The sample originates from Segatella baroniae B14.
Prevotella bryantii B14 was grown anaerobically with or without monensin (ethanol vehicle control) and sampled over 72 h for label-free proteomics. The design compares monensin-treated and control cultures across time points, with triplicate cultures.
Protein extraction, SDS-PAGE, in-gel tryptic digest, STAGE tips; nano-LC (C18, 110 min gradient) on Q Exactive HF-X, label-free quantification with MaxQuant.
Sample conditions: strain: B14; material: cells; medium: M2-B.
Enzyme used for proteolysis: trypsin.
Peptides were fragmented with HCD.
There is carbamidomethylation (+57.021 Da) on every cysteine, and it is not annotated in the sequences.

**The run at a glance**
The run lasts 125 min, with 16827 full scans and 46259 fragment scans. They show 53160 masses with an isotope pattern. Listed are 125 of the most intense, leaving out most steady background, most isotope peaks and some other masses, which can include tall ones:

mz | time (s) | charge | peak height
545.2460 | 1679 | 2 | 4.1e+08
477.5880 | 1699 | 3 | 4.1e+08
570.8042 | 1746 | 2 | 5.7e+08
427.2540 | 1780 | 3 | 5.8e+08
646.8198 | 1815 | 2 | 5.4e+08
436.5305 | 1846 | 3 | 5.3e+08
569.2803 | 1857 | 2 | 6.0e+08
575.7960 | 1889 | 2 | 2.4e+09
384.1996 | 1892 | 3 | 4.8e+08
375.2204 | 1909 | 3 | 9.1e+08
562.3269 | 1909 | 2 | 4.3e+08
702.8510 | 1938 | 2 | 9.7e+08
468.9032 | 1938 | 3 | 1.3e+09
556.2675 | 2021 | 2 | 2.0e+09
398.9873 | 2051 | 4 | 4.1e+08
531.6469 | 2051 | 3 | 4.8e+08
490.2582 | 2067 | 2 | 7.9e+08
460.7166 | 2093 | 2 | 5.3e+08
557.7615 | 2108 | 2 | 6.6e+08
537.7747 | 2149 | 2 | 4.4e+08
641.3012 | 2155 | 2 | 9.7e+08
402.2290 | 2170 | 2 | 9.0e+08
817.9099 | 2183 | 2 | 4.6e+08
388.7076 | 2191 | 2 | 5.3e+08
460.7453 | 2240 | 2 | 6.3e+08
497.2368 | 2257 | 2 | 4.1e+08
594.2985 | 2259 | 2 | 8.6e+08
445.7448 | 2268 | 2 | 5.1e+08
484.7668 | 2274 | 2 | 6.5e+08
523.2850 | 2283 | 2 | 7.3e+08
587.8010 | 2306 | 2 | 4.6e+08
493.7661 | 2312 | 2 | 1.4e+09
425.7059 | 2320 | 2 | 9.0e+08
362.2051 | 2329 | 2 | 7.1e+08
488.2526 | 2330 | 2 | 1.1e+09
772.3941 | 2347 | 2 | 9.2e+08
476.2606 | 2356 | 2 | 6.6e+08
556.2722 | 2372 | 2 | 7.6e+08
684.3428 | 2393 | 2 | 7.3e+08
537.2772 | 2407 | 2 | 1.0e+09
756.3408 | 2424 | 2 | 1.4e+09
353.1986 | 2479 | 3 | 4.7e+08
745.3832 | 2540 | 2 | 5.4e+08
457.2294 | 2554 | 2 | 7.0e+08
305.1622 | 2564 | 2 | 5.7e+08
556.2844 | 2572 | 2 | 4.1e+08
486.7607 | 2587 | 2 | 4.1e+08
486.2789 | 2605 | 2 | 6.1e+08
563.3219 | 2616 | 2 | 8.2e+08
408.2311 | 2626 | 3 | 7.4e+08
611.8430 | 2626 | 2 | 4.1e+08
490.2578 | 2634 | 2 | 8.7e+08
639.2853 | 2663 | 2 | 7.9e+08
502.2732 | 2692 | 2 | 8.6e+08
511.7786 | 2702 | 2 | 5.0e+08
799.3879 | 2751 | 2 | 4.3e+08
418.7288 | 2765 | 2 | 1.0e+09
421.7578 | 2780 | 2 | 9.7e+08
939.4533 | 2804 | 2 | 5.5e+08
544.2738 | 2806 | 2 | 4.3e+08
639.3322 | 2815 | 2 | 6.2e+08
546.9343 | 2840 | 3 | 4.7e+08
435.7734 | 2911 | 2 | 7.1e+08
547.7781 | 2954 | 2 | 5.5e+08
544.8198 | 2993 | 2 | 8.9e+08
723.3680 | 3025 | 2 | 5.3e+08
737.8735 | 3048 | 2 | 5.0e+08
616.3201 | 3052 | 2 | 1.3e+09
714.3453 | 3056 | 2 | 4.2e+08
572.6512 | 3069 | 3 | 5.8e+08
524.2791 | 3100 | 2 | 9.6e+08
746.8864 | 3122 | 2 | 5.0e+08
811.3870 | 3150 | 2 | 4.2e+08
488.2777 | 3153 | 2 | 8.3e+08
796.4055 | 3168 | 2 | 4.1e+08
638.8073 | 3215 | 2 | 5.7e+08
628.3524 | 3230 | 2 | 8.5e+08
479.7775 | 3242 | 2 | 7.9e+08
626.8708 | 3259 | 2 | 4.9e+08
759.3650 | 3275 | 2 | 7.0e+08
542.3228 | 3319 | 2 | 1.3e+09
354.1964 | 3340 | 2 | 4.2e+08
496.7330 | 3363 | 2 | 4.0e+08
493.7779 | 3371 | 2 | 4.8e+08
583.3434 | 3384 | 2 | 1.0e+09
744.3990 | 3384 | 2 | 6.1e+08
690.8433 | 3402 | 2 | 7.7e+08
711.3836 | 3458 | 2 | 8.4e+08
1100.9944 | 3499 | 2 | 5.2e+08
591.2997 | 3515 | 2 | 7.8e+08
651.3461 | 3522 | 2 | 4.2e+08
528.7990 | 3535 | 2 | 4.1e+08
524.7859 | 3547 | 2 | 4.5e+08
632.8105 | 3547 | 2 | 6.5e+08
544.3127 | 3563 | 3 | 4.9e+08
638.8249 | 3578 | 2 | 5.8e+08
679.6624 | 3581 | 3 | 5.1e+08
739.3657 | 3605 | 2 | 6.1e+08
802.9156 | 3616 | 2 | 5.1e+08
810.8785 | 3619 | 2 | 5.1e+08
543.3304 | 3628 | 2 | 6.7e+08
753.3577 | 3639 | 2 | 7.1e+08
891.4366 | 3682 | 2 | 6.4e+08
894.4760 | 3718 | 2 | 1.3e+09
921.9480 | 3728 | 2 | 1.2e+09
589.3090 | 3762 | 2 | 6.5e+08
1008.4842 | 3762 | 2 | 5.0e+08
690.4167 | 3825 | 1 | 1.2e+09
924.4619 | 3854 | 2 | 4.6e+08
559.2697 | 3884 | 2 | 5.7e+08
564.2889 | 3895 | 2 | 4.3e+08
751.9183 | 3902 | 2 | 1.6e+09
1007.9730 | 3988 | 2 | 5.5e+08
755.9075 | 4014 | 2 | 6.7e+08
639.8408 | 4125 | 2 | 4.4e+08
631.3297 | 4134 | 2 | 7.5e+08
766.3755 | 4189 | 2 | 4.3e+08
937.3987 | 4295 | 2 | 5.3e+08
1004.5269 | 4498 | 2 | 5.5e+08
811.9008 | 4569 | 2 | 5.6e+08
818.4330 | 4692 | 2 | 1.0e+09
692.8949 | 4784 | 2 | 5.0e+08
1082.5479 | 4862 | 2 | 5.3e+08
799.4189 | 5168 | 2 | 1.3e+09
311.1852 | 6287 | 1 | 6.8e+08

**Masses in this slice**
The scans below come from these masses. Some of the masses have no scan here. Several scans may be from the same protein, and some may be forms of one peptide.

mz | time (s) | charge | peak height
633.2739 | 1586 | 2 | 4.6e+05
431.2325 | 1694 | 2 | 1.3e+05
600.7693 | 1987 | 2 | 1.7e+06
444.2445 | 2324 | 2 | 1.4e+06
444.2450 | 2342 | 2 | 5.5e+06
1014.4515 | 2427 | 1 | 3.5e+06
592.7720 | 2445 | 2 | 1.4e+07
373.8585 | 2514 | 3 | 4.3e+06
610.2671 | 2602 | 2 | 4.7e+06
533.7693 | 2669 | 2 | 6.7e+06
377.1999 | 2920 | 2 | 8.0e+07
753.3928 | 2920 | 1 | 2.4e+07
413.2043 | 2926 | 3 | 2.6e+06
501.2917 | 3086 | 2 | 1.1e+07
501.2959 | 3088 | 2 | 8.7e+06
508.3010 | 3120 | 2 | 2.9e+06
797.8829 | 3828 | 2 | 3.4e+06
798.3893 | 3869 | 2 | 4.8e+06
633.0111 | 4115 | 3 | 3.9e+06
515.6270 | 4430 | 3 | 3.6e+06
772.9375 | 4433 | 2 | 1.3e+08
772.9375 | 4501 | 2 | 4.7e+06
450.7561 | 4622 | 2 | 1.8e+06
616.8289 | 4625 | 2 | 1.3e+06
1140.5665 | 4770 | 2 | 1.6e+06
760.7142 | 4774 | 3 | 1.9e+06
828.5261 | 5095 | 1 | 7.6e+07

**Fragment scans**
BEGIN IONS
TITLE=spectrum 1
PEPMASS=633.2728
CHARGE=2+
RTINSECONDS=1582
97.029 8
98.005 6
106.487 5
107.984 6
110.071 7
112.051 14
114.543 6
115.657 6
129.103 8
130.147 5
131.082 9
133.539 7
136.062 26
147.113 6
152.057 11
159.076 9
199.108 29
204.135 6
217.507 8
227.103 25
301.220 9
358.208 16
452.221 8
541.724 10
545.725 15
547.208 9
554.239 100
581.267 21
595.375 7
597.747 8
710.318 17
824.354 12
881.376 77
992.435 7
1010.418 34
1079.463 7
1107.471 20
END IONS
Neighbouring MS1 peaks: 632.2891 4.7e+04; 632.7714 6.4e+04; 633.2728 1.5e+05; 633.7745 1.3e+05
Peak labels: 131.082 a2, 159.076 b2, 199.108 int. PE-CO, 227.103 int. PE, 452.221 y3, 545.725 y9-NH3^2, 554.239 y9^2, 581.267 y4, 824.354 y6, 881.376 y7, 1010.418 y8, 1107.471 y9
Candidates:
1. ASPEGNEEYNR (prob. 99%)
Source protein: OmpA-like domain-containing protein (PBR_0492, D8DSZ8, Segatella baroniae)

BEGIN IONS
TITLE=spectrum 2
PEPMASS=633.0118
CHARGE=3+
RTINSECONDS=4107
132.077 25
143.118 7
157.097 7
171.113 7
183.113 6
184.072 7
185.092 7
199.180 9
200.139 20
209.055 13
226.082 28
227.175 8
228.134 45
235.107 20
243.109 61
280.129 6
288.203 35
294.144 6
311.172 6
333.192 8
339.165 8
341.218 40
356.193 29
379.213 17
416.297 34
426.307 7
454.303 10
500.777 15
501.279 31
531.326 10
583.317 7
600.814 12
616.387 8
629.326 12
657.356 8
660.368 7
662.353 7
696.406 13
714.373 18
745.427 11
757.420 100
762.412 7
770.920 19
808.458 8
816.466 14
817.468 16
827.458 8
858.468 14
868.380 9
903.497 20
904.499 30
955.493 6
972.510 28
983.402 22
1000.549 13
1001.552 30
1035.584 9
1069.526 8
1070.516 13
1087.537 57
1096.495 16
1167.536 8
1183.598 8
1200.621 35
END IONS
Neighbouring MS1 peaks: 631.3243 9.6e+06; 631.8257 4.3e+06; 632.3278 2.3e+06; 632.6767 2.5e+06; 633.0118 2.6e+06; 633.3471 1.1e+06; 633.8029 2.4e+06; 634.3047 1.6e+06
Peak labels: 199.180 int. IL-CO, 200.139 y3-NH3^2, 226.082 b2-NH3, 227.175 int. IL, 228.134 int. LN, 243.109 b2, 339.165 b3-NH3, 341.218 int. ILN, 356.193 b3, 379.213 y6^2, 416.297 y3, 454.303 int. ILNI, 531.326 y4, 583.317 b5, 600.814 y10^2, 657.356 y11^2, 660.368 y5, 696.406 b6, 714.373 y12^2, 757.420 y6, 762.412 y13-NH3^2, 770.920 y13^2, 827.458 y14^2, 858.468 y7, 955.493 y8-NH3, 972.510 y8, 1069.526 y9-H2O, 1070.516 y9-NH3, 1087.537 y9, 1183.598 y10-NH3, 1200.621 y10
Candidates:
1. NQILNIIDNTPEDLRK via the M+1 peak (prob. 99%)
Source protein: OmpA-like domain-containing protein (PBR_0492, D8DSZ8, Segatella baroniae)

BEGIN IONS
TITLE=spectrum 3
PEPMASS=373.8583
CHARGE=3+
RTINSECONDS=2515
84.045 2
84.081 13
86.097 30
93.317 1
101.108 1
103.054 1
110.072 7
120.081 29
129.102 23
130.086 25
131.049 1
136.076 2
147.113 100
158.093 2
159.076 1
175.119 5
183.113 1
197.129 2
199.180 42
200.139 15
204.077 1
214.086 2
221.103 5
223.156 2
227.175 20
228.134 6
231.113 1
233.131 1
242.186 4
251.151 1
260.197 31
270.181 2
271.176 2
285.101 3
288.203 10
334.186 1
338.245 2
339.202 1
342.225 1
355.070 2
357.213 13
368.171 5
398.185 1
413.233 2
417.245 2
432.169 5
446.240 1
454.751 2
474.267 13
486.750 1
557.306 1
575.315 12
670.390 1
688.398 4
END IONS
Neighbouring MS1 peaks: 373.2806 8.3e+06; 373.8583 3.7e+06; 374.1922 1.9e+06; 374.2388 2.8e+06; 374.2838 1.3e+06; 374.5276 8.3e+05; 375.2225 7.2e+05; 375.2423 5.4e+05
Peak labels: 84.045 imm E-H2O, 86.097 imm L/I, 110.072 imm H, 120.081 imm F, 158.093 y1-NH3, 175.119 y1, 231.113 b2-CH4SO, 271.176 y2-NH3, 288.203 y2, 368.171 b3-CH4SO, 398.185 int. M[+15.9949]HI, 413.233 y7^2, 417.245 y3, 432.169 b3, 454.751 y8-CH4SO^2, 474.267 y4, 486.750 y8^2, 557.306 y5-H2O, 575.315 y5, 670.390 y6-H2O, 688.398 y6
Candidates:
1. FM[+15.9949]HITGELR (prob. 99%)
Source protein: OmpA-like domain-containing protein (PBR_0492, D8DSZ8, Segatella baroniae)

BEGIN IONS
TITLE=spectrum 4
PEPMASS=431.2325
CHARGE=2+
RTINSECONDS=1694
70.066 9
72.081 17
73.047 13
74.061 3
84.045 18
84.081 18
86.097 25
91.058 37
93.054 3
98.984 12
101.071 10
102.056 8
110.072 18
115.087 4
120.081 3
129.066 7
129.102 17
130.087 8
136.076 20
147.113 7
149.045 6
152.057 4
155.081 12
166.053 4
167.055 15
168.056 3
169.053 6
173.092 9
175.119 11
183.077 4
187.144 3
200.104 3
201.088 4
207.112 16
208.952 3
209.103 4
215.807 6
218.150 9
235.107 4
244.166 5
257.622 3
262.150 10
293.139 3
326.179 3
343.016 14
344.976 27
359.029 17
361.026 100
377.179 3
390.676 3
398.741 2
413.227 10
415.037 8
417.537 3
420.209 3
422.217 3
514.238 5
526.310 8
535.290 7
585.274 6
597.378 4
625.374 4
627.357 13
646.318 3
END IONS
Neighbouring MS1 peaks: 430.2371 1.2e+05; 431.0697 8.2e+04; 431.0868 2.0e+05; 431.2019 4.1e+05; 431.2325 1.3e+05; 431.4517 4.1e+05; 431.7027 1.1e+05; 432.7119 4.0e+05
Peak labels: 74.061 imm T, 86.097 imm L/I, 110.072 imm H, 136.076 imm Y, 175.119 y1, 207.112 a2, 235.107 b2, 413.227 y3, 526.310 y4, 627.357 y5
Candidates:
1. AYTITHR (prob. 95%)
Source protein: Alpha-glucosidase (susB, D8DXY7, Segatella baroniae)

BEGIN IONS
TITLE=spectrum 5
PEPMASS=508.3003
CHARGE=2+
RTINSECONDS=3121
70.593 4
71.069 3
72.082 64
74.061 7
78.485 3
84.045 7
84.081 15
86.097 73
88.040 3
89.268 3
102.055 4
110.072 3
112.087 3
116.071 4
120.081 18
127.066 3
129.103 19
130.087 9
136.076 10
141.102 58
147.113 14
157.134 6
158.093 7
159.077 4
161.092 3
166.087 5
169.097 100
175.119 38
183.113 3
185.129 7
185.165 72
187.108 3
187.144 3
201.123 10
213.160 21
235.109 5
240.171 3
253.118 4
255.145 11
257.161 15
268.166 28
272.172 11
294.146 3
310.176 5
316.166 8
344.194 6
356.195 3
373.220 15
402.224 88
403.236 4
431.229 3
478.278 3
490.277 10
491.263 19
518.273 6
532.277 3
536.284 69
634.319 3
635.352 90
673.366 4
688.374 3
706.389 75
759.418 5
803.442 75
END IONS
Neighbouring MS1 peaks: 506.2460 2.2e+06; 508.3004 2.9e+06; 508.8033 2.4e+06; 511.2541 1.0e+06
Peak labels: 72.082 imm V, 74.061 imm T, 86.097 imm L/I, 112.087 imm R-NH3, 136.076 imm Y, 141.102 int. PA-CO, 158.093 y1-NH3, 169.097 int. PA, 175.119 y1, 185.165 a2, 213.160 b2, 255.145 y2-NH3, 268.166 int. PAV, 272.172 y2, 356.195 y3-NH3, 373.220 y3, 402.224 y7^2, 431.229 int. PAVY, 518.273 y4-H2O, 532.277 int. PAVYT, 536.284 y4, 635.352 y5, 688.374 y6-H2O, 706.389 y6, 803.442 y7
Candidates:
1. VLPAVYTPR (prob. 99%)
Source protein: OmpA-like domain-containing protein (PBR_0492, D8DSZ8, Segatella baroniae)

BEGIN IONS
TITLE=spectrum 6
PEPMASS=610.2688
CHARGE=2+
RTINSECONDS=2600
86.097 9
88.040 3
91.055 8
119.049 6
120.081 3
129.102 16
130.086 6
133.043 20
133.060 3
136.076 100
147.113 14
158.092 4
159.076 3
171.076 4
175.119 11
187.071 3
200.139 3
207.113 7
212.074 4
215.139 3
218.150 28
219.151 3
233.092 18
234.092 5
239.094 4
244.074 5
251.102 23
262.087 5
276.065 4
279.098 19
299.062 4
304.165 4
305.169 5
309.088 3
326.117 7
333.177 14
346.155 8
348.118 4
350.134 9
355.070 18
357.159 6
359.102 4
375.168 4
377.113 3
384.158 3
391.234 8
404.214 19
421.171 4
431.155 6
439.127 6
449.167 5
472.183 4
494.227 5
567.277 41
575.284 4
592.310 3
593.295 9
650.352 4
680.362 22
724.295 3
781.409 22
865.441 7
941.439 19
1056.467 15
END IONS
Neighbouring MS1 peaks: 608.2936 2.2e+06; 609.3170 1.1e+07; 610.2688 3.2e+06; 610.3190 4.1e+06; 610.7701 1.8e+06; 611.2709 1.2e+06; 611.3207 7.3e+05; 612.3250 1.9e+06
Peak labels: 86.097 imm L/I, 88.040 imm D, 129.102 y1-H2O, 130.086 y1-NH3, 133.043 imm C(cam), 136.076 imm Y, 147.113 y1, 159.076 int. AD-CO, 187.071 int. AD, 200.139 y2-H2O, 215.139 int. TI, 218.150 y2, 219.151 y2+i, 234.092 int. CT-CO, 244.074 int. CT-H2O, 251.102 a2, 262.087 int. CT, 276.065 int. DC, 279.098 b2, 333.177 y3, 350.134 int. YAD, 357.159 int. CTI-H2O, 359.102 int. DCT-H2O, 375.168 int. CTI, 377.113 int. DCT, 404.214 y4, 421.171 int. YADA, 439.127 b3, 567.277 y5, 680.362 y6, 781.409 y7, 941.439 y8, 1056.467 y9
Candidates:
1. YDCTIYADAK (prob. 99%)
Source protein: Alpha-glucosidase (susB, D8DXY7, Segatella baroniae)

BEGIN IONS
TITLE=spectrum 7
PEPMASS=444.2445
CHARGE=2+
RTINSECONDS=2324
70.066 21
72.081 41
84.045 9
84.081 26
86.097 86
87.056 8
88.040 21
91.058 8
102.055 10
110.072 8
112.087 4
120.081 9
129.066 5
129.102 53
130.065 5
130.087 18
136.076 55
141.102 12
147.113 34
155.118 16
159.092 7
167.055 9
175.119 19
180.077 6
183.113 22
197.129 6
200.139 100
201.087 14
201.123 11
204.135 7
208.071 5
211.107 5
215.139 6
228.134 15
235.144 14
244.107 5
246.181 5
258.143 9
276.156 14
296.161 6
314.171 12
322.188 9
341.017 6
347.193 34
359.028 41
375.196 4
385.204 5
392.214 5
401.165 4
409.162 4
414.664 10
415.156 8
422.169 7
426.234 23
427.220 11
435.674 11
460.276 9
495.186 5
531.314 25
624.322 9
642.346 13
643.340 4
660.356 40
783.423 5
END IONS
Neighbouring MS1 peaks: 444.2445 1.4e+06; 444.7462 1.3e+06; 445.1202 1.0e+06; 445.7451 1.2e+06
Peak labels: 84.045 imm E-H2O, 84.081 imm K-NH3, 86.097 imm L/I, 87.056 a1, 102.055 imm E, 129.102 y1-H2O, 130.087 y1-NH3, 147.113 y1, 200.139 a2, 211.107 b2-NH3, 228.134 b2, 258.143 y2-H2O, 276.156 y2, 296.161 int. IEA-H2O, 314.171 int. IEA, 347.193 y3, 460.276 y4, 531.314 y5, 642.346 y6-H2O, 660.356 y6
Candidates:
1. NIEAIAEK (prob. 99%)
Source protein: OmpA-like domain-containing protein (PBR_0492, D8DSZ8, Segatella baroniae)

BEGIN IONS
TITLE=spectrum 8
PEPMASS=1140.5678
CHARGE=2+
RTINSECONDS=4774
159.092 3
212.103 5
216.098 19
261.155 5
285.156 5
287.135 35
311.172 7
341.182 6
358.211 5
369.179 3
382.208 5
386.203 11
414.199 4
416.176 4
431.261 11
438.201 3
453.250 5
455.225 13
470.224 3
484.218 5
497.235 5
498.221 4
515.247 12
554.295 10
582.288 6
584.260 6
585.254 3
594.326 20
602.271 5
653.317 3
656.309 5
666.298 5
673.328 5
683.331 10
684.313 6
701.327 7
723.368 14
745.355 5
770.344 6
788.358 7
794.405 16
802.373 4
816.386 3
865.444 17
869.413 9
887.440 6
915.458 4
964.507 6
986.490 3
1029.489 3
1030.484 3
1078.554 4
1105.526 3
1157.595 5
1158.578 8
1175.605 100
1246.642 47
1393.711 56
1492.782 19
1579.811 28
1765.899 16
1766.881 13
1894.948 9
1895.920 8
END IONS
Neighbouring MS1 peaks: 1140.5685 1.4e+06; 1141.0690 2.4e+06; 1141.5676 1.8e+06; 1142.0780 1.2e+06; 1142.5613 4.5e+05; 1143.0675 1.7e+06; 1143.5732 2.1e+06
Peak labels: 159.092 imm W, 212.103 int. PN, 216.098 b2, 261.155 y2, 285.156 int. NAV, 287.135 b3, 311.172 int. PNV, 358.211 a4, 369.179 b4-NH3, 382.208 int. APNV, 386.203 b4, 414.199 int. NAVE, 431.261 y4, 497.235 b5-H2O, 498.221 b5-NH3, 515.247 b5, 582.288 int. PNVAAE, 594.326 y5, 673.328 a6, 701.327 b6, 723.368 y6, 770.344 b7-H2O, 788.358 b7, 794.405 y7, 865.444 y8, 869.413 b8-H2O, 964.507 y9, 1078.554 y10, 1105.526 b10, 1157.595 y11-H2O, 1158.578 y11-NH3, 1175.605 y11, 1246.642 y12, 1393.711 y13, 1492.782 y14, 1579.811 y15, 1765.899 y16, 1894.948 y17
Candidates:
1. TNAVEWSVFAPNVAAEYGLNK (prob. 99%)
Source protein: OmpA-like domain-containing protein (PBR_0492, D8DSZ8, Segatella baroniae)

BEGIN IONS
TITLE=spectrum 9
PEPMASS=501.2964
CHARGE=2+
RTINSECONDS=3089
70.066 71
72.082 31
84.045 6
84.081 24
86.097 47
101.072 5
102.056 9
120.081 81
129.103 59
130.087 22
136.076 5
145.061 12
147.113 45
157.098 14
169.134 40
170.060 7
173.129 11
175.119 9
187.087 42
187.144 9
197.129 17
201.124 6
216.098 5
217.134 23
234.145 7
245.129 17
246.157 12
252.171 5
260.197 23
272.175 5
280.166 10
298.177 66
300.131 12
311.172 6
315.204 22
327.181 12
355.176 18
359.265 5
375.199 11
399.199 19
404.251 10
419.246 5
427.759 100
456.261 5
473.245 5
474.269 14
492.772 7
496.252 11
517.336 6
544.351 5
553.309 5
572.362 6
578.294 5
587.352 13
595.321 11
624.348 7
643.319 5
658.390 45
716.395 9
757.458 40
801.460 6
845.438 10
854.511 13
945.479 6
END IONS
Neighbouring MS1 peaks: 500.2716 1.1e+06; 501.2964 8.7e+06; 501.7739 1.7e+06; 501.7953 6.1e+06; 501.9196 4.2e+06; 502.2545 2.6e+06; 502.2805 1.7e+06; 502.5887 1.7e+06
Peak labels: 70.066 imm P, 72.082 imm V, 84.081 imm K-NH3, 86.097 imm L/I, 120.081 imm F, 129.103 y1-H2O, 130.087 y1-NH3, 147.113 y1, 169.134 int. PV-CO, 197.129 int. PV, 217.134 a2, 245.129 b2, 260.197 y2, 300.131 int. NNA, 311.172 int. PVN, 359.265 y3, 399.199 int. VNNA, 419.246 y8-NH3^2, 427.759 y8^2, 496.252 int. PVNNA, 544.351 y5, 595.321 int. PVNNAV, 643.319 b6, 658.390 y6, 757.458 y7, 854.511 y8
Candidates:
1. FPVNNAVIK (prob. 90%)
Source protein: OmpA-like domain-containing protein (PBR_0492, D8DSZ8, Segatella baroniae)
Apparently also in the isolation window: SGAETLSSFASYKR, 3+, precursor 501.92. Ions: 145.061 b2, 175.119 y1, 216.098 b3, 553.309 y4, 624.348 y5, 945.479 y8

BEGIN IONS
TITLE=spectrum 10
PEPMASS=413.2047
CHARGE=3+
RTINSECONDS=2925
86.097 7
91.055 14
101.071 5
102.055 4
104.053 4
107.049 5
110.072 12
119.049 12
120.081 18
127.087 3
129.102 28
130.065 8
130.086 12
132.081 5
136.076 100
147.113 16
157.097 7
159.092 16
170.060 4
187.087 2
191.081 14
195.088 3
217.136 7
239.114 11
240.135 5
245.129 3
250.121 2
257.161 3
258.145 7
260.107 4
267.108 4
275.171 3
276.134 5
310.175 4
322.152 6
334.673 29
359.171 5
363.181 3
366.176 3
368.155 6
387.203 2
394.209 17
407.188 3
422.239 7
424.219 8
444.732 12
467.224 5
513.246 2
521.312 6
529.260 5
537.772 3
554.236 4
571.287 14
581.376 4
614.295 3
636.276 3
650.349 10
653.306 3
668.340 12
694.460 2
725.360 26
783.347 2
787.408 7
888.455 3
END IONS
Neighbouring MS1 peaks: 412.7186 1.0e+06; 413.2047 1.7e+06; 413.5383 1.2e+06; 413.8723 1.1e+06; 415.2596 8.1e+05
Peak labels: 101.071 imm Q, 102.055 imm E, 110.072 imm H, 120.081 imm F, 129.102 y1-H2O, 130.086 y1-NH3, 136.076 imm Y, 147.113 y1, 159.092 imm W, 239.114 int. TH, 257.161 y2-H2O, 258.145 y2-NH3, 267.108 int. HE, 275.171 y2, 276.134 int. FQ, 322.152 a2, 366.176 int. HEV, 368.155 int. THE, 394.209 y6^2, 422.239 y3, 444.732 y7^2, 467.224 int. THEV, 513.246 int. HEVF, 521.312 y4, 529.260 y8-NH3^2, 537.772 y8^2, 554.236 int. WTHE, 650.349 y5, 787.408 y6, 888.455 y7
Candidates:
1. YWTHEVFQK (prob. 99%)
Source protein: OmpA-like domain-containing protein (PBR_0492, D8DSZ8, Segatella baroniae)
Apparently also in the isolation window: VGPFNYK, 2+, precursor 412.72. Ions: 157.097 b2, 310.175 y2, 424.219 y3, 571.287 y4, 668.340 y5, 725.360 y6

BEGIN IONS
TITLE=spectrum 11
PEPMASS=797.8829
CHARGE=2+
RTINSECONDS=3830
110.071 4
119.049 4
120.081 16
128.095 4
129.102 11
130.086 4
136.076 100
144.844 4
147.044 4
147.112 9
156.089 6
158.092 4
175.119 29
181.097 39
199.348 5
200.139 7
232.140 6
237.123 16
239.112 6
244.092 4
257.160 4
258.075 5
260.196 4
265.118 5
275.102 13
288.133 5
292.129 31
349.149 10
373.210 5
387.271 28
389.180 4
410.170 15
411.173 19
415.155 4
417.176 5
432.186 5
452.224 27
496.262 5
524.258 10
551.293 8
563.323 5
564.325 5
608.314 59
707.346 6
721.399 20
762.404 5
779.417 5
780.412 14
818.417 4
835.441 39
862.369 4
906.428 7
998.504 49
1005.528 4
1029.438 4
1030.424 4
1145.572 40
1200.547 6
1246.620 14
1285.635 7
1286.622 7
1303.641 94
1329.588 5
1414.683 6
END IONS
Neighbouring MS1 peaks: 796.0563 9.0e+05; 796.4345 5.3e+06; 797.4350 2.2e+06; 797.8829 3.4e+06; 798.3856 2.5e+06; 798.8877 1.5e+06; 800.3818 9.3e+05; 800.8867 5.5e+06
Peak labels: 120.081 imm F, 136.076 imm Y, 158.092 y1-NH3, 175.119 y1, 232.140 y2, 275.102 b2-NH3, 292.129 b2, 349.149 b3, 432.186 b4-H2O, 452.224 y4, 551.293 y5, 608.314 y6, 707.346 y13-H2O^2, 721.399 y7, 818.417 y8-NH3, 835.441 y8, 998.504 y9, 1145.572 y10, 1246.620 y11, 1285.635 y12-H2O, 1286.622 y12-NH3, 1303.641 y12, 1414.683 y13-NH3
Candidates:
1. YQGTFYNIGVGYGR (prob. 99%)
Source protein: OmpA-like domain-containing protein (PBR_0492, D8DSZ8, Segatella baroniae)

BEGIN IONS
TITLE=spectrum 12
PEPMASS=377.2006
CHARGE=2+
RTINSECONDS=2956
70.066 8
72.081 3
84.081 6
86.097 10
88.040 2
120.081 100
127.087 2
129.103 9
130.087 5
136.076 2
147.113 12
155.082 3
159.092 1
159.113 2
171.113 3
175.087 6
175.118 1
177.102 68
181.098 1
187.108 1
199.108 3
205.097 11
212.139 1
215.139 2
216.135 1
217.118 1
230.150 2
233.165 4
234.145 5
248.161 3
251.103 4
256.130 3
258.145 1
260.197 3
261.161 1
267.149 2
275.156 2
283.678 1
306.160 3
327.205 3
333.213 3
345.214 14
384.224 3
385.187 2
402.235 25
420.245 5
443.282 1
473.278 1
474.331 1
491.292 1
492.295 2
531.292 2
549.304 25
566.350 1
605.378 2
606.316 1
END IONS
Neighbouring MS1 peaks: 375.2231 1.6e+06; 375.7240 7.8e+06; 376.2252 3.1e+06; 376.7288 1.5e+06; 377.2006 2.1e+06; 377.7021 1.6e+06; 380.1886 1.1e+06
Peak labels: 70.066 imm P, 84.081 imm K-NH3, 120.081 imm F, 127.087 int. GP-CO, 129.103 y1-H2O, 130.087 y1-NH3, 147.113 y1, 155.082 int. GP, 171.113 int. PT-CO, 177.102 a2, 181.098 int. PT-H2O, 199.108 int. PT, 205.097 b2, 230.150 y2-H2O, 248.161 y2, 256.130 int. GPT, 275.156 y5^2, 327.205 y3-H2O, 345.214 y3, 384.224 y4-H2O, 402.235 y4, 531.292 y5-H2O, 549.304 y5
Candidates:
1. GFFGPTK (prob. 99%)
Source protein: OmpA-like domain-containing protein (PBR_0492, D8DSZ8, Segatella baroniae)

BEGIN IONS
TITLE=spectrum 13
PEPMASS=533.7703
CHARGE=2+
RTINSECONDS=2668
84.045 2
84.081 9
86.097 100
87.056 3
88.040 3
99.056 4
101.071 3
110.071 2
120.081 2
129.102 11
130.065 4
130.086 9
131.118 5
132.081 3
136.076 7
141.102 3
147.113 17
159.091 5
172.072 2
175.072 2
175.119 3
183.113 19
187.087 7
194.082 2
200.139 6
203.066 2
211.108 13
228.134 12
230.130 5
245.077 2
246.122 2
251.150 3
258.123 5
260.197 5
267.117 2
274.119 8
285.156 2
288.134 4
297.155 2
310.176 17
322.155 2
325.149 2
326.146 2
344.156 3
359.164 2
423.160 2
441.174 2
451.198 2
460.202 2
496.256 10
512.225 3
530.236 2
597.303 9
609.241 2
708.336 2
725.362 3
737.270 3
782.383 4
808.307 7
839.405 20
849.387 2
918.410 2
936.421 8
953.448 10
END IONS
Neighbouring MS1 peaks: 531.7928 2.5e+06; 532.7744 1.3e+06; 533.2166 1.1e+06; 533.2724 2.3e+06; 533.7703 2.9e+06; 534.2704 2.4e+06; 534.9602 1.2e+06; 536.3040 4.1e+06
Peak labels: 84.045 imm Q-NH3, 84.081 imm K-NH3, 86.097 imm L/I, 87.056 imm N, 101.071 imm Q, 129.102 y1-H2O, 130.086 y1-NH3, 136.076 imm Y, 147.113 y1, 159.091 imm W, 172.072 int. NG, 200.139 a2, 211.108 b2-NH3, 228.134 b2, 285.156 b3, 288.134 int. TW, 310.176 y2, 325.149 b4-NH3, 344.156 int. GGQT, 451.198 int. TWY, 496.256 y3, 597.303 y4, 708.336 y5-NH3, 725.362 y5, 782.383 y6, 839.405 y7, 936.421 y8-NH3, 953.448 y8
Candidates:
1. LNGGQTWYK (prob. 99%)
Source protein: OmpA-like domain-containing protein (PBR_0492, D8DSZ8, Segatella baroniae)

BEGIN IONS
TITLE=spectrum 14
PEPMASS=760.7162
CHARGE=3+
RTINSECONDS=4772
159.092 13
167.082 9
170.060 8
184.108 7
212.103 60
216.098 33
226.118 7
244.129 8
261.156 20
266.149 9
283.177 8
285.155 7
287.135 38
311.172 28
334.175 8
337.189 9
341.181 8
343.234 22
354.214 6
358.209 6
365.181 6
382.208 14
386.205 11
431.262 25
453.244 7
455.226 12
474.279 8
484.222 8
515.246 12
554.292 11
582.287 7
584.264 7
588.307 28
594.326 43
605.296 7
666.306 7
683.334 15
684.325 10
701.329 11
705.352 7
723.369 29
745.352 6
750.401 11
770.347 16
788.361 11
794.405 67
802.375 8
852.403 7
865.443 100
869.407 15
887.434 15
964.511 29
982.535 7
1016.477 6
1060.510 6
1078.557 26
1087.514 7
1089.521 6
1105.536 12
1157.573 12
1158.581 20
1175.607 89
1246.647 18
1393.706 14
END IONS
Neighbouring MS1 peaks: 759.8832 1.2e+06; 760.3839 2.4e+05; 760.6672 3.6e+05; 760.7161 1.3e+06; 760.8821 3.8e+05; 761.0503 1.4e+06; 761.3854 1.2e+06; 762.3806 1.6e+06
The same neutral mass as scan 8, in a different charge state and at about the same time. Shared peaks include scan 8's y6, y7, y8, y9, y10, y11, y12 and y13.
Peak labels: 159.092 imm W, 184.108 int. PN-CO, 212.103 int. PN, 216.098 b2, 244.129 y2-NH3, 261.156 y2, 285.155 int. NAV, 287.135 b3, 311.172 int. PNV, 334.175 int. SVF, 358.209 a4, 382.208 int. APNV, 386.205 b4, 431.262 y4, 453.244 int. PNVAA, 515.246 b5, 582.287 int. PNVAAE, 588.307 y11^2, 594.326 y5, 701.329 b6, 705.352 y6-H2O, 723.369 y6, 770.347 b7-H2O, 788.361 b7, 794.405 y7, 865.443 y8, 887.434 b8, 964.511 y9, 1016.477 b9-H2O, 1078.557 y10, 1087.514 b10-H2O, 1105.536 b10, 1158.581 y11-NH3, 1175.607 y11, 1246.647 y12, 1393.706 y13
Candidates:
1. TNAVEWSVFAPNVAAEYGLNK (prob. 99%)
Source protein: OmpA-like domain-containing protein (PBR_0492, D8DSZ8, Segatella baroniae)

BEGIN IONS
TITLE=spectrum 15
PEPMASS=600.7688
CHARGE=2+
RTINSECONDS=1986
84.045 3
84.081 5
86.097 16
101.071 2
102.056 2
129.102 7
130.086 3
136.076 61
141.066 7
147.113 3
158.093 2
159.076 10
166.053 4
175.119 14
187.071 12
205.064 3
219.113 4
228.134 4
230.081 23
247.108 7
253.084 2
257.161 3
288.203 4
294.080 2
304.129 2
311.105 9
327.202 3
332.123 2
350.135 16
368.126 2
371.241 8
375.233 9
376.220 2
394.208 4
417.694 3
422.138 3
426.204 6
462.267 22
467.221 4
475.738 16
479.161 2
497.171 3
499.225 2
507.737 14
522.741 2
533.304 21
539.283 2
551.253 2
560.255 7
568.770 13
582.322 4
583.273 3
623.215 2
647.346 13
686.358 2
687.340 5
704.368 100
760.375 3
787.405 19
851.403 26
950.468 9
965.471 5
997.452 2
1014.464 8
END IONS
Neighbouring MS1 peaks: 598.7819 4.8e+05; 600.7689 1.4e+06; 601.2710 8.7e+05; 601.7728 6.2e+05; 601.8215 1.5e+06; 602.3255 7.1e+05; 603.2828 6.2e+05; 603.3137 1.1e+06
Peak labels: 84.045 imm E-H2O, 86.097 imm L/I, 102.056 imm E, 136.076 imm Y, 158.093 y1-NH3, 159.076 a2, 175.119 y1, 187.071 b2, 205.064 int. M[+15.9949]G, 288.203 y2, 311.105 int. YM[+15.9949], 332.123 b3-H2O, 350.135 b3, 368.126 int. YM[+15.9949]G, 375.233 y3, 394.208 y8-CH4SO^2, 417.694 y8-NH3^2, 426.204 y8^2, 462.267 y4, 475.738 y9-CH4SO^2, 479.161 b4-H2O, 497.171 b4, 499.225 y9-NH3^2, 507.737 y9^2, 533.304 y5, 568.770 parent-CH4SO^2, 647.346 y6, 686.358 y7-H2O, 687.340 y7-NH3, 704.368 y7, 787.405 y8-CH4SO, 851.403 y8, 950.468 y9-CH4SO, 1014.464 y9
Candidates:
1. GEYM[+15.9949]GNASSLR (prob. 99%)
Source protein: OmpA-like domain-containing protein (PBR_0492, D8DSZ8, Segatella baroniae)

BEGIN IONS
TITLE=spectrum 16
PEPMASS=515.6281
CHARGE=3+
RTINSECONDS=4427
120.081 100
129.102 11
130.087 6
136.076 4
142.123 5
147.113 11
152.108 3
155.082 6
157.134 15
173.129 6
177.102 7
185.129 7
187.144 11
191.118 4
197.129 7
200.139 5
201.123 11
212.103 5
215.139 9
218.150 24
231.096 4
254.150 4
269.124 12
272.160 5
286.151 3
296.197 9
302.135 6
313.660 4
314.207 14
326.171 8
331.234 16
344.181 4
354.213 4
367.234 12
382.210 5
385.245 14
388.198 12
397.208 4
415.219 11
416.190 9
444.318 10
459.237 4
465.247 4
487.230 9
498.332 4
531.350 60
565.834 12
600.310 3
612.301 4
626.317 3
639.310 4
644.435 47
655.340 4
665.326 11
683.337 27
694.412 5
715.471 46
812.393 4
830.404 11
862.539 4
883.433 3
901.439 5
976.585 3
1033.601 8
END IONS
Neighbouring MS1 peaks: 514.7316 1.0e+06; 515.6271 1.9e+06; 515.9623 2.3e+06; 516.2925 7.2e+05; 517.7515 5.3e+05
Peak labels: 120.081 imm F, 129.102 y1-H2O, 130.087 y1-NH3, 147.113 y1, 155.082 int. PG, 157.134 int. AI-CO, 185.129 int. AI, 187.144 a2, 197.129 b2-H2O, 200.139 y2-H2O, 201.123 y2-NH3, 212.103 int. PGG, 215.139 b2, 218.150 y2, 231.096 int. TE, 254.150 int. AIS-H2O, 269.124 int. PGGG, 272.160 int. AIS, 302.135 int. TEA, 314.207 y3-NH3, 326.171 b3-H2O, 331.234 y3, 344.181 b3, 385.245 int. AISL, 397.208 b4-H2O, 415.219 b4, 416.190 int. PGGGF, 444.318 y4, 487.230 int. PGGGFA, 531.350 y5, 565.834 y12^2, 626.317 b7, 644.435 y6, 655.340 a8, 665.326 b8-H2O, 683.337 b8, 715.471 y7, 812.393 b9-H2O, 830.404 b9, 862.539 y8, 883.433 b10-H2O, 901.439 b10, 976.585 y10, 1033.601 y11
Candidates:
1. LTEAPGGGFAISLIAK (prob. 99%)
Source protein: Alpha-glucosidase (susB, D8DXY7, Segatella baroniae)

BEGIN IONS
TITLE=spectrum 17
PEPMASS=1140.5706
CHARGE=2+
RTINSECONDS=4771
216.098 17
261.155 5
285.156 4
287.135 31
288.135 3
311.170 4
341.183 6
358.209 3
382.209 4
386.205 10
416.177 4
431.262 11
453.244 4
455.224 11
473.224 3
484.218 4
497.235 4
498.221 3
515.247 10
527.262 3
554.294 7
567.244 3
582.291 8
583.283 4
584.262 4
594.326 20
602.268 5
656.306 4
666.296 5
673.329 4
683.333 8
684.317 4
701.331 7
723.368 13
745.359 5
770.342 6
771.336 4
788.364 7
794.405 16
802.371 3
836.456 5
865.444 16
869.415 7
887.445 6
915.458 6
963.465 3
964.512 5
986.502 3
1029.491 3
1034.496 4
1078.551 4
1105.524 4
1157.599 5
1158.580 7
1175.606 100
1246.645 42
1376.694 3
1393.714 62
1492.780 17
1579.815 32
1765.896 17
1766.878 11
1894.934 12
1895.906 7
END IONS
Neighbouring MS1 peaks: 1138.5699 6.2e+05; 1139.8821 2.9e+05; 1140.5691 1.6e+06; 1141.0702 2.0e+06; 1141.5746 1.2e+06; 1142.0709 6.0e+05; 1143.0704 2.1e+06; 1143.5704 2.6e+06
Same neutral mass as scan 14, at another charge and at about the same time. The peaks in common include scan 14's y6, y7, y8, y9, y10, y11, y12 and y13.
Peak labels: 216.098 b2, 261.155 y2, 285.156 int. NAV, 287.135 b3, 311.170 int. PNV, 358.209 a4, 382.209 int. APNV, 386.205 b4, 431.262 y4, 453.244 int. PNVAA, 497.235 b5-H2O, 498.221 b5-NH3, 515.247 b5, 582.291 int. PNVAAE, 594.326 y5, 673.329 a6, 701.331 b6, 723.368 y6, 770.342 b7-H2O, 771.336 b7-NH3, 788.364 b7, 794.405 y7, 865.444 y8, 869.415 b8-H2O, 964.512 y9, 1034.496 b9, 1078.551 y10, 1105.524 b10, 1157.599 y11-H2O, 1158.580 y11-NH3, 1175.606 y11, 1246.645 y12, 1376.694 y13-NH3, 1393.714 y13, 1492.780 y14, 1579.815 y15, 1765.896 y16, 1894.934 y17
Candidates:
1. TNAVEWSVFAPNVAAEYGLNK (prob. 99%)
Source protein: OmpA-like domain-containing protein (PBR_0492, D8DSZ8, Segatella baroniae)

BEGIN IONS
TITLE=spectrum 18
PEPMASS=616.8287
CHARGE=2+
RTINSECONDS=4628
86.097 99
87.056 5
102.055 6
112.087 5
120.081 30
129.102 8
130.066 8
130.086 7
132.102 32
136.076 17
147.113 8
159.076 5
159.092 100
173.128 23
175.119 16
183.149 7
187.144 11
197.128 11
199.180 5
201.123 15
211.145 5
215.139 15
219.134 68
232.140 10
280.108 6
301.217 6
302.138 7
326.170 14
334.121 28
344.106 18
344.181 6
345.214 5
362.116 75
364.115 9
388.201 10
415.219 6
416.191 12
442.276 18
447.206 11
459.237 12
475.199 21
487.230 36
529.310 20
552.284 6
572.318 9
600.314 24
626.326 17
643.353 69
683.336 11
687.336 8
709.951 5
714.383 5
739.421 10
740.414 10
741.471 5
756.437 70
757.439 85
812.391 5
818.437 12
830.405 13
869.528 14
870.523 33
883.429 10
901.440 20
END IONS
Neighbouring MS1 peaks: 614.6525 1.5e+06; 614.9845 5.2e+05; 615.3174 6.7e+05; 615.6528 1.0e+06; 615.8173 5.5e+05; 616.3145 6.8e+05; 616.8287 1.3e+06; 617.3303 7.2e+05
Relative to scan 16, the neutral mass is about 312.22 Da lighter. Shared peaks include scan 16's b2, b3, b4, b8, b9 and b10. Moved by the same mass: that scan's y4 to 132.102 (y1 here), y5 to 219.134 (y2 here).
Peak labels: 86.097 imm L/I, 102.055 imm E, 120.081 imm F, 132.102 y1, 187.144 a2, 197.128 b2-H2O, 201.123 y2-H2O, 215.139 b2, 219.134 y2, 326.170 b3-H2O, 344.181 b3, 415.219 b4, 416.191 int. PGGGF, 487.230 int. PGGGFA, 683.336 b8, 812.391 b9-H2O, 818.437 y9, 830.405 b9, 883.429 b10-H2O, 901.440 b10
Candidates:
1. LTEAPGGGFAISL (prob. 99%)
Source protein: Alpha-glucosidase (susB, D8DXY7, Segatella baroniae)

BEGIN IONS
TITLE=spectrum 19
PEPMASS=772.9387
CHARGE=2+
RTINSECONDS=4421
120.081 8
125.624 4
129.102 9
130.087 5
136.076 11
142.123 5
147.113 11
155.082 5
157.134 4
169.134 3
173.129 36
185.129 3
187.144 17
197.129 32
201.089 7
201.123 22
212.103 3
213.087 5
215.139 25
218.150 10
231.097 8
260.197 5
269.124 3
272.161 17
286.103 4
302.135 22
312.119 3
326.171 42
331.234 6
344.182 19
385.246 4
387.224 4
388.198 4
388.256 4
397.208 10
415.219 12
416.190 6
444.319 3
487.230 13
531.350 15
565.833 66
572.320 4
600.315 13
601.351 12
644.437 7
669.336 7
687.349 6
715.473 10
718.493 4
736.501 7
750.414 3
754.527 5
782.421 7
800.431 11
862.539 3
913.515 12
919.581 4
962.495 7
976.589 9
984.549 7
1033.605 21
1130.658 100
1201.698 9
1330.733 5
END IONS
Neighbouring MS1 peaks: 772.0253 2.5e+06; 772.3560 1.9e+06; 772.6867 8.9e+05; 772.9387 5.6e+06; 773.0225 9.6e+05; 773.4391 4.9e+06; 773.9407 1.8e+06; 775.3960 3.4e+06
The same neutral mass as scan 16, at another charge and at about the same time. The peaks in common include scan 16's y4, y5, y6, y7, y8, y10, y11 and y12^2.
Peak labels: 120.081 imm F, 129.102 y1-H2O, 130.087 y1-NH3, 147.113 y1, 155.082 int. PG, 157.134 int. AI-CO, 185.129 int. AI, 187.144 a2, 197.129 b2-H2O, 201.089 int. EA, 201.123 y2-NH3, 212.103 int. PGG, 213.087 int. TE-H2O, 215.139 b2, 218.150 y2, 231.097 int. TE, 269.124 int. PGGG, 272.161 int. AIS, 302.135 int. TEA, 326.171 b3-H2O, 331.234 y3, 344.182 b3, 385.246 int. AISL, 387.224 a4, 397.208 b4-H2O, 415.219 b4, 416.190 int. PGGGF, 444.319 y4, 487.230 int. PGGGFA, 531.350 y5, 565.833 y12^2, 601.351 y13^2, 644.437 y6, 715.473 y7, 862.539 y8, 976.589 y10, 1033.605 y11, 1130.658 y12, 1201.698 y13, 1330.733 y14
Candidates:
1. LTEAPGGGFAISLIAK (prob. 99%)
Source protein: Alpha-glucosidase (susB, D8DXY7, Segatella baroniae)

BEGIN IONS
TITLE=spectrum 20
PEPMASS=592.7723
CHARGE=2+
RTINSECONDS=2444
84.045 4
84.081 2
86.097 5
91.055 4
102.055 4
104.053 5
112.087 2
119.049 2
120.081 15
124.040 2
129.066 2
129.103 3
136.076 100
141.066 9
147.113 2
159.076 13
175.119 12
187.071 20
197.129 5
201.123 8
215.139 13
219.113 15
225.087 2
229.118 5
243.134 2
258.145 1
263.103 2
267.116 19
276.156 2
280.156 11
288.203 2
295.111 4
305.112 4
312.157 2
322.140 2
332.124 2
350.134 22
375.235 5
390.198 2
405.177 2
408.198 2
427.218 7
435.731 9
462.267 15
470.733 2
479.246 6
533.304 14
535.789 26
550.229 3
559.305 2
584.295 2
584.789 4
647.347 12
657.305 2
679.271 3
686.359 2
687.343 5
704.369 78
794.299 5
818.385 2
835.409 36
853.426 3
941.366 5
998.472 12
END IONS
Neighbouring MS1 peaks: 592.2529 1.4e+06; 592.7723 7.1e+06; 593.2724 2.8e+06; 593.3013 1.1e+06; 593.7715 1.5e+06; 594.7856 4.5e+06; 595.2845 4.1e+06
Relative to scan 15, the neutral mass is about 15.99 Da lighter. Shared peaks include that scan's b3, y1, y2, y3, y4, y5, y6 and y7. Shifted by that mass: scan 15's y8 to 835.409, y9 to 998.472.
Peak labels: 84.045 imm E-H2O, 86.097 imm L/I, 102.055 imm E, 104.053 imm M, 112.087 imm R-NH3, 136.076 imm Y, 159.076 a2, 175.119 y1, 187.071 b2, 201.123 int. SL, 267.116 int. YM-CO, 288.203 y2, 295.111 int. YM, 322.140 a3, 332.124 b3-H2O, 350.134 b3, 375.235 y3, 462.267 y4, 533.304 y5, 647.347 y6, 686.359 y7-H2O, 687.343 y7-NH3, 704.369 y7, 818.385 y8-NH3, 835.409 y8, 998.472 y9
Candidates:
1. GEYMGNASSLR (prob. 99%)
Source protein: OmpA-like domain-containing protein (PBR_0492, D8DSZ8, Segatella baroniae)

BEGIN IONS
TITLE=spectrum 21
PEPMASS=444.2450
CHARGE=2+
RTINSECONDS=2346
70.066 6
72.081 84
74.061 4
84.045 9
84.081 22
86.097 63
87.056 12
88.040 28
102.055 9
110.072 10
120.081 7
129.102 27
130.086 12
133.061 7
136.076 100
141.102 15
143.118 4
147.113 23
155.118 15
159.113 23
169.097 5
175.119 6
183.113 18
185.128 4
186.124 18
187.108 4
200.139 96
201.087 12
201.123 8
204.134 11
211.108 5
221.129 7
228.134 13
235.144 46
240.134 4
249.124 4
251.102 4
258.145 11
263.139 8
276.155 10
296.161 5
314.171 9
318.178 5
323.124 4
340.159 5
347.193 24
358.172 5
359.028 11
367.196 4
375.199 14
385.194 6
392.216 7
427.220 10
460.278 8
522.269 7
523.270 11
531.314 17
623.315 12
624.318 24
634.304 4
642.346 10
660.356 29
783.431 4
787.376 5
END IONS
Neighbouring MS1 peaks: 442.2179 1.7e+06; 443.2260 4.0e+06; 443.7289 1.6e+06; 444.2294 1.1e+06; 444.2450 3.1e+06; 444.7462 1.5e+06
Same precursor as scan 7 and at about the same time. Shared peaks include scan 7's b2, y1, y2, y3, y4, y5 and y6.
Peak labels: 84.045 imm E-H2O, 84.081 imm K-NH3, 86.097 imm L/I, 87.056 a1, 102.055 imm E, 129.102 y1-H2O, 130.086 y1-NH3, 147.113 y1, 200.139 a2, 211.108 b2-NH3, 228.134 b2, 258.145 y2-H2O, 276.155 y2, 296.161 int. IEA-H2O, 314.171 int. IEA, 347.193 y3, 460.278 y4, 531.314 y5, 642.346 y6-H2O, 660.356 y6
Candidates:
1. NIEAIAEK (prob. 99%)
Source protein: OmpA-like domain-containing protein (PBR_0492, D8DSZ8, Segatella baroniae)
Apparently also in the isolation window: VYTFGNGK, 2+, precursor 443.23. Ions: 204.134 y2, 263.139 b2, 318.178 y3, 375.199 y4, 522.269 y5, 623.315 y6

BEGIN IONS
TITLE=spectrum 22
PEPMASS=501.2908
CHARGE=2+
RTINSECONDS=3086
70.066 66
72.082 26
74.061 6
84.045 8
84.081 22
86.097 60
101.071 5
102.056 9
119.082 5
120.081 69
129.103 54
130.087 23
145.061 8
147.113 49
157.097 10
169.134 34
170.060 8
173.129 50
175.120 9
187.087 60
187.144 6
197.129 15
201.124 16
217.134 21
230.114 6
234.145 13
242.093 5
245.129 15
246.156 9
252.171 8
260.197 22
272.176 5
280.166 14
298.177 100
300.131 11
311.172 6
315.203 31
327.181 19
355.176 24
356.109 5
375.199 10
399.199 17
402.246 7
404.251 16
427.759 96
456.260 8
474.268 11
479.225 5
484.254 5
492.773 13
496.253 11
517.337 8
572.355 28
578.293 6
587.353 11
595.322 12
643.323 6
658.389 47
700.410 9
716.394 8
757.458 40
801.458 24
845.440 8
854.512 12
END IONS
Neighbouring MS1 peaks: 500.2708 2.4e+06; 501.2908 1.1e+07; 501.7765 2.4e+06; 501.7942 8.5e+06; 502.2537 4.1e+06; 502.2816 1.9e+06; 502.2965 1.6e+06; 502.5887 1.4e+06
Same precursor as scan 9 and at about the same time. Shared peaks include that scan's b2, b6, y1, y2, y6, y7, y8 and y8^2.
Peak labels: 70.066 imm P, 72.082 imm V, 84.081 imm K-NH3, 86.097 imm L/I, 120.081 imm F, 129.103 y1-H2O, 130.087 y1-NH3, 147.113 y1, 169.134 int. PV-CO, 197.129 int. PV, 217.134 a2, 245.129 b2, 260.197 y2, 300.131 int. NNA, 311.172 int. PVN, 399.199 int. VNNA, 427.759 y8^2, 496.253 int. PVNNA, 595.322 int. PVNNAV, 643.323 b6, 658.389 y6, 757.458 y7, 854.512 y8
Candidates:
1. FPVNNAVIK (prob. 99%)
Source protein: OmpA-like domain-containing protein (PBR_0492, D8DSZ8, Segatella baroniae)

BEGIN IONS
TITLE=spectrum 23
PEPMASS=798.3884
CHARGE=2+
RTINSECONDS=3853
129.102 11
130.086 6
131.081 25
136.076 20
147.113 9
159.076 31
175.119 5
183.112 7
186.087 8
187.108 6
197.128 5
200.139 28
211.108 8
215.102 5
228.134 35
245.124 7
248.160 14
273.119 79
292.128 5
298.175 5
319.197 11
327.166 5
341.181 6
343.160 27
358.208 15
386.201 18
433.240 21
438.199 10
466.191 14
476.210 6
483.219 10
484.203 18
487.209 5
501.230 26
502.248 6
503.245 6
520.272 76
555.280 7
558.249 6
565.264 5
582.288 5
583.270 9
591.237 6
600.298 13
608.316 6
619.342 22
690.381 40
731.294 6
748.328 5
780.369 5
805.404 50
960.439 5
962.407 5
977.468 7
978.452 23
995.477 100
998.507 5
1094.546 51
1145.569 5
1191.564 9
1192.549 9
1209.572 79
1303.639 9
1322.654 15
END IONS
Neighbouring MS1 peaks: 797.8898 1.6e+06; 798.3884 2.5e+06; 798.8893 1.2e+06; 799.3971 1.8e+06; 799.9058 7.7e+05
Peak labels: 136.076 imm Y, 175.119 y1, 292.128 b2, 608.316 y6, 998.507 y9, 1145.569 y10, 1303.639 y12
Candidates:
1. YQGTFYNIGVGYGR via the M+1 peak (prob. 55%)
Source protein: OmpA-like domain-containing protein (PBR_0492, D8DSZ8, Segatella baroniae), if the peptide is right

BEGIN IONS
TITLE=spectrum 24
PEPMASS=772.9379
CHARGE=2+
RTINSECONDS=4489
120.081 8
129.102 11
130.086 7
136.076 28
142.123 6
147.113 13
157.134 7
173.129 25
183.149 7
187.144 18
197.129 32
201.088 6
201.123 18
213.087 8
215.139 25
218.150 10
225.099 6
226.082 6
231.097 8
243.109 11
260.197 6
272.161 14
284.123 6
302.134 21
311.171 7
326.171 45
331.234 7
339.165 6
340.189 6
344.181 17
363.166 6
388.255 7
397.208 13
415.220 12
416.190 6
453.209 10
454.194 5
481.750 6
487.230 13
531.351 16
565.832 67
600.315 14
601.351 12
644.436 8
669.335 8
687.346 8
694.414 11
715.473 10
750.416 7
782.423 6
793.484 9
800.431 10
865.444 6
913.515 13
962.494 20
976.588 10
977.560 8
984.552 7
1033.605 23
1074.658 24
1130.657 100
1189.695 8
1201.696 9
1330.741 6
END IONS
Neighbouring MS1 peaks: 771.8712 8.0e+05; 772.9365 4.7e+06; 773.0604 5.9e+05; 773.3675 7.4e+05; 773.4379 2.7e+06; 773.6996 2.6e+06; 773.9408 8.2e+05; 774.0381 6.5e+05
Same neutral mass as scan 16, in a different charge state. Recurring here: scan 16's y2, y3, y5, y6, y7, y10, y11 and y12^2.
Peak labels: 120.081 imm F, 129.102 y1-H2O, 130.086 y1-NH3, 147.113 y1, 187.144 a2, 197.129 b2-H2O, 201.088 int. EA, 201.123 y2-NH3, 213.087 int. TE-H2O, 215.139 b2, 218.150 y2, 231.097 int. TE, 272.161 int. AIS, 284.123 int. TEA-H2O, 302.134 int. TEA, 326.171 b3-H2O, 331.234 y3, 344.181 b3, 397.208 b4-H2O, 415.220 b4, 416.190 int. PGGGF, 487.230 int. PGGGFA, 531.351 y5, 565.832 y12^2, 601.351 y13^2, 644.436 y6, 715.473 y7, 976.588 y10, 1033.605 y11, 1130.657 y12, 1201.696 y13, 1330.741 y14
Candidates:
1. LTEAPGGGFAISLIAK (prob. 99%)
Source protein: Alpha-glucosidase (susB, D8DXY7, Segatella baroniae)

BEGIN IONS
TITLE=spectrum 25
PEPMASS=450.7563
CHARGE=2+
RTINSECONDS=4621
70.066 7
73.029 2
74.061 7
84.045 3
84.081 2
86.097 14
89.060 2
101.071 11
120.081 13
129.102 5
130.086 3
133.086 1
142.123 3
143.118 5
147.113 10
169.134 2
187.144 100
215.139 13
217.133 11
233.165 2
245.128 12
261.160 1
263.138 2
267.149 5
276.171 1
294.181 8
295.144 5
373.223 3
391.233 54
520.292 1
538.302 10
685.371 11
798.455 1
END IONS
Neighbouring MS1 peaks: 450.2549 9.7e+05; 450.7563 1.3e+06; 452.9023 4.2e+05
Peak labels: 70.066 imm P, 74.061 a1, 84.081 imm K-NH3, 86.097 imm L/I, 120.081 imm F, 129.102 y1-H2O, 130.086 y1-NH3, 147.113 y1, 187.144 a2, 215.139 b2, 217.133 int. FP-CO, 233.165 int. LF-CO, 245.128 int. FP, 261.160 int. LF, 267.149 int. FF-CO, 276.171 y2-H2O, 294.181 y2, 295.144 int. FF, 373.223 y3-H2O, 391.233 y3, 520.292 y4-H2O, 538.302 y4, 685.371 y5, 798.455 y6
Candidates:
1. TLFFPFK via the M+1 peak (prob. 99%)
Source protein: OmpA-like domain-containing protein (PBR_0492, D8DSZ8, Segatella baroniae)

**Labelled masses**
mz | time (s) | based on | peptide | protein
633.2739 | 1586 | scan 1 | ASPEGNEEYNR | OmpA-like domain-containing protein (D8DSZ8)
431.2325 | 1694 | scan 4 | AYTITHR | susB
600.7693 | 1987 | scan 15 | GEYM[+15.9949]GNASSLR | OmpA-like domain-containing protein (D8DSZ8)
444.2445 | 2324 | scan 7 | NIEAIAEK | OmpA-like domain-containing protein (D8DSZ8)
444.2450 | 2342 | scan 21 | NIEAIAEK | OmpA-like domain-containing protein (D8DSZ8)
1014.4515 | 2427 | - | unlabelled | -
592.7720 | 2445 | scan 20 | GEYMGNASSLR | OmpA-like domain-containing protein (D8DSZ8)
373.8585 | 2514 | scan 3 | FM[+15.9949]HITGELR | OmpA-like domain-containing protein (D8DSZ8)
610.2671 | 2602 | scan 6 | YDCTIYADAK | susB
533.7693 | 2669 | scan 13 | LNGGQTWYK | OmpA-like domain-containing protein (D8DSZ8)
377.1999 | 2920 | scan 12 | GFFGPTK | OmpA-like domain-containing protein (D8DSZ8)
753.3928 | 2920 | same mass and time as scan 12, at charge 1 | GFFGPTK | OmpA-like domain-containing protein (D8DSZ8)
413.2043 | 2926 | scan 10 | YWTHEVFQK | OmpA-like domain-containing protein (D8DSZ8)
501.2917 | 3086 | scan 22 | FPVNNAVIK | OmpA-like domain-containing protein (D8DSZ8)
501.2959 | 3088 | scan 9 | FPVNNAVIK | OmpA-like domain-containing protein (D8DSZ8)
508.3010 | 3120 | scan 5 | VLPAVYTPR | OmpA-like domain-containing protein (D8DSZ8)
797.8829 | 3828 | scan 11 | YQGTFYNIGVGYGR | OmpA-like domain-containing protein (D8DSZ8)
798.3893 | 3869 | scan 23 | YQGTFYNIGVGYGR via the M+1 peak (uncertain) | OmpA-like domain-containing protein (D8DSZ8), if the peptide is right
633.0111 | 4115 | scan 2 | NQILNIIDNTPEDLRK via the M+1 peak | OmpA-like domain-containing protein (D8DSZ8)
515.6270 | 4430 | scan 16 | LTEAPGGGFAISLIAK | susB
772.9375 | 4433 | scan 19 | LTEAPGGGFAISLIAK | susB
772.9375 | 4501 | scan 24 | LTEAPGGGFAISLIAK | susB
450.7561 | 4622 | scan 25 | TLFFPFK via the M+1 peak | OmpA-like domain-containing protein (D8DSZ8)
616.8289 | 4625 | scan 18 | LTEAPGGGFAISL | susB
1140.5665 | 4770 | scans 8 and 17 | TNAVEWSVFAPNVAAEYGLNK | OmpA-like domain-containing protein (D8DSZ8)
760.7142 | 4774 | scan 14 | TNAVEWSVFAPNVAAEYGLNK | OmpA-like domain-containing protein (D8DSZ8)
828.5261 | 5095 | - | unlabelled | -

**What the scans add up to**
- Scans 1, 2, 3, 5, 7, 8, 9, 10, 11, 12, 13, 14, 15, 17, 20, 21, 22 and 25: 13 peptides of OmpA-like domain-containing protein (PBR_0492, D8DSZ8, Segatella baroniae). These scans cover residues 5-25, 48-65, 84-90, 95-108, 149-155, 173-181, 194-201, 222-241, 267-277, 327-342 and 348-356 of its 378 residues. Scan 23 may belong here too.
- Scans 4, 6, 16, 18, 19 and 24: 4 peptides of Alpha-glucosidase (susB, D8DXY7, Segatella baroniae). These scans cover residues 660-669, 679-685 and 695-710 of its 710 residues.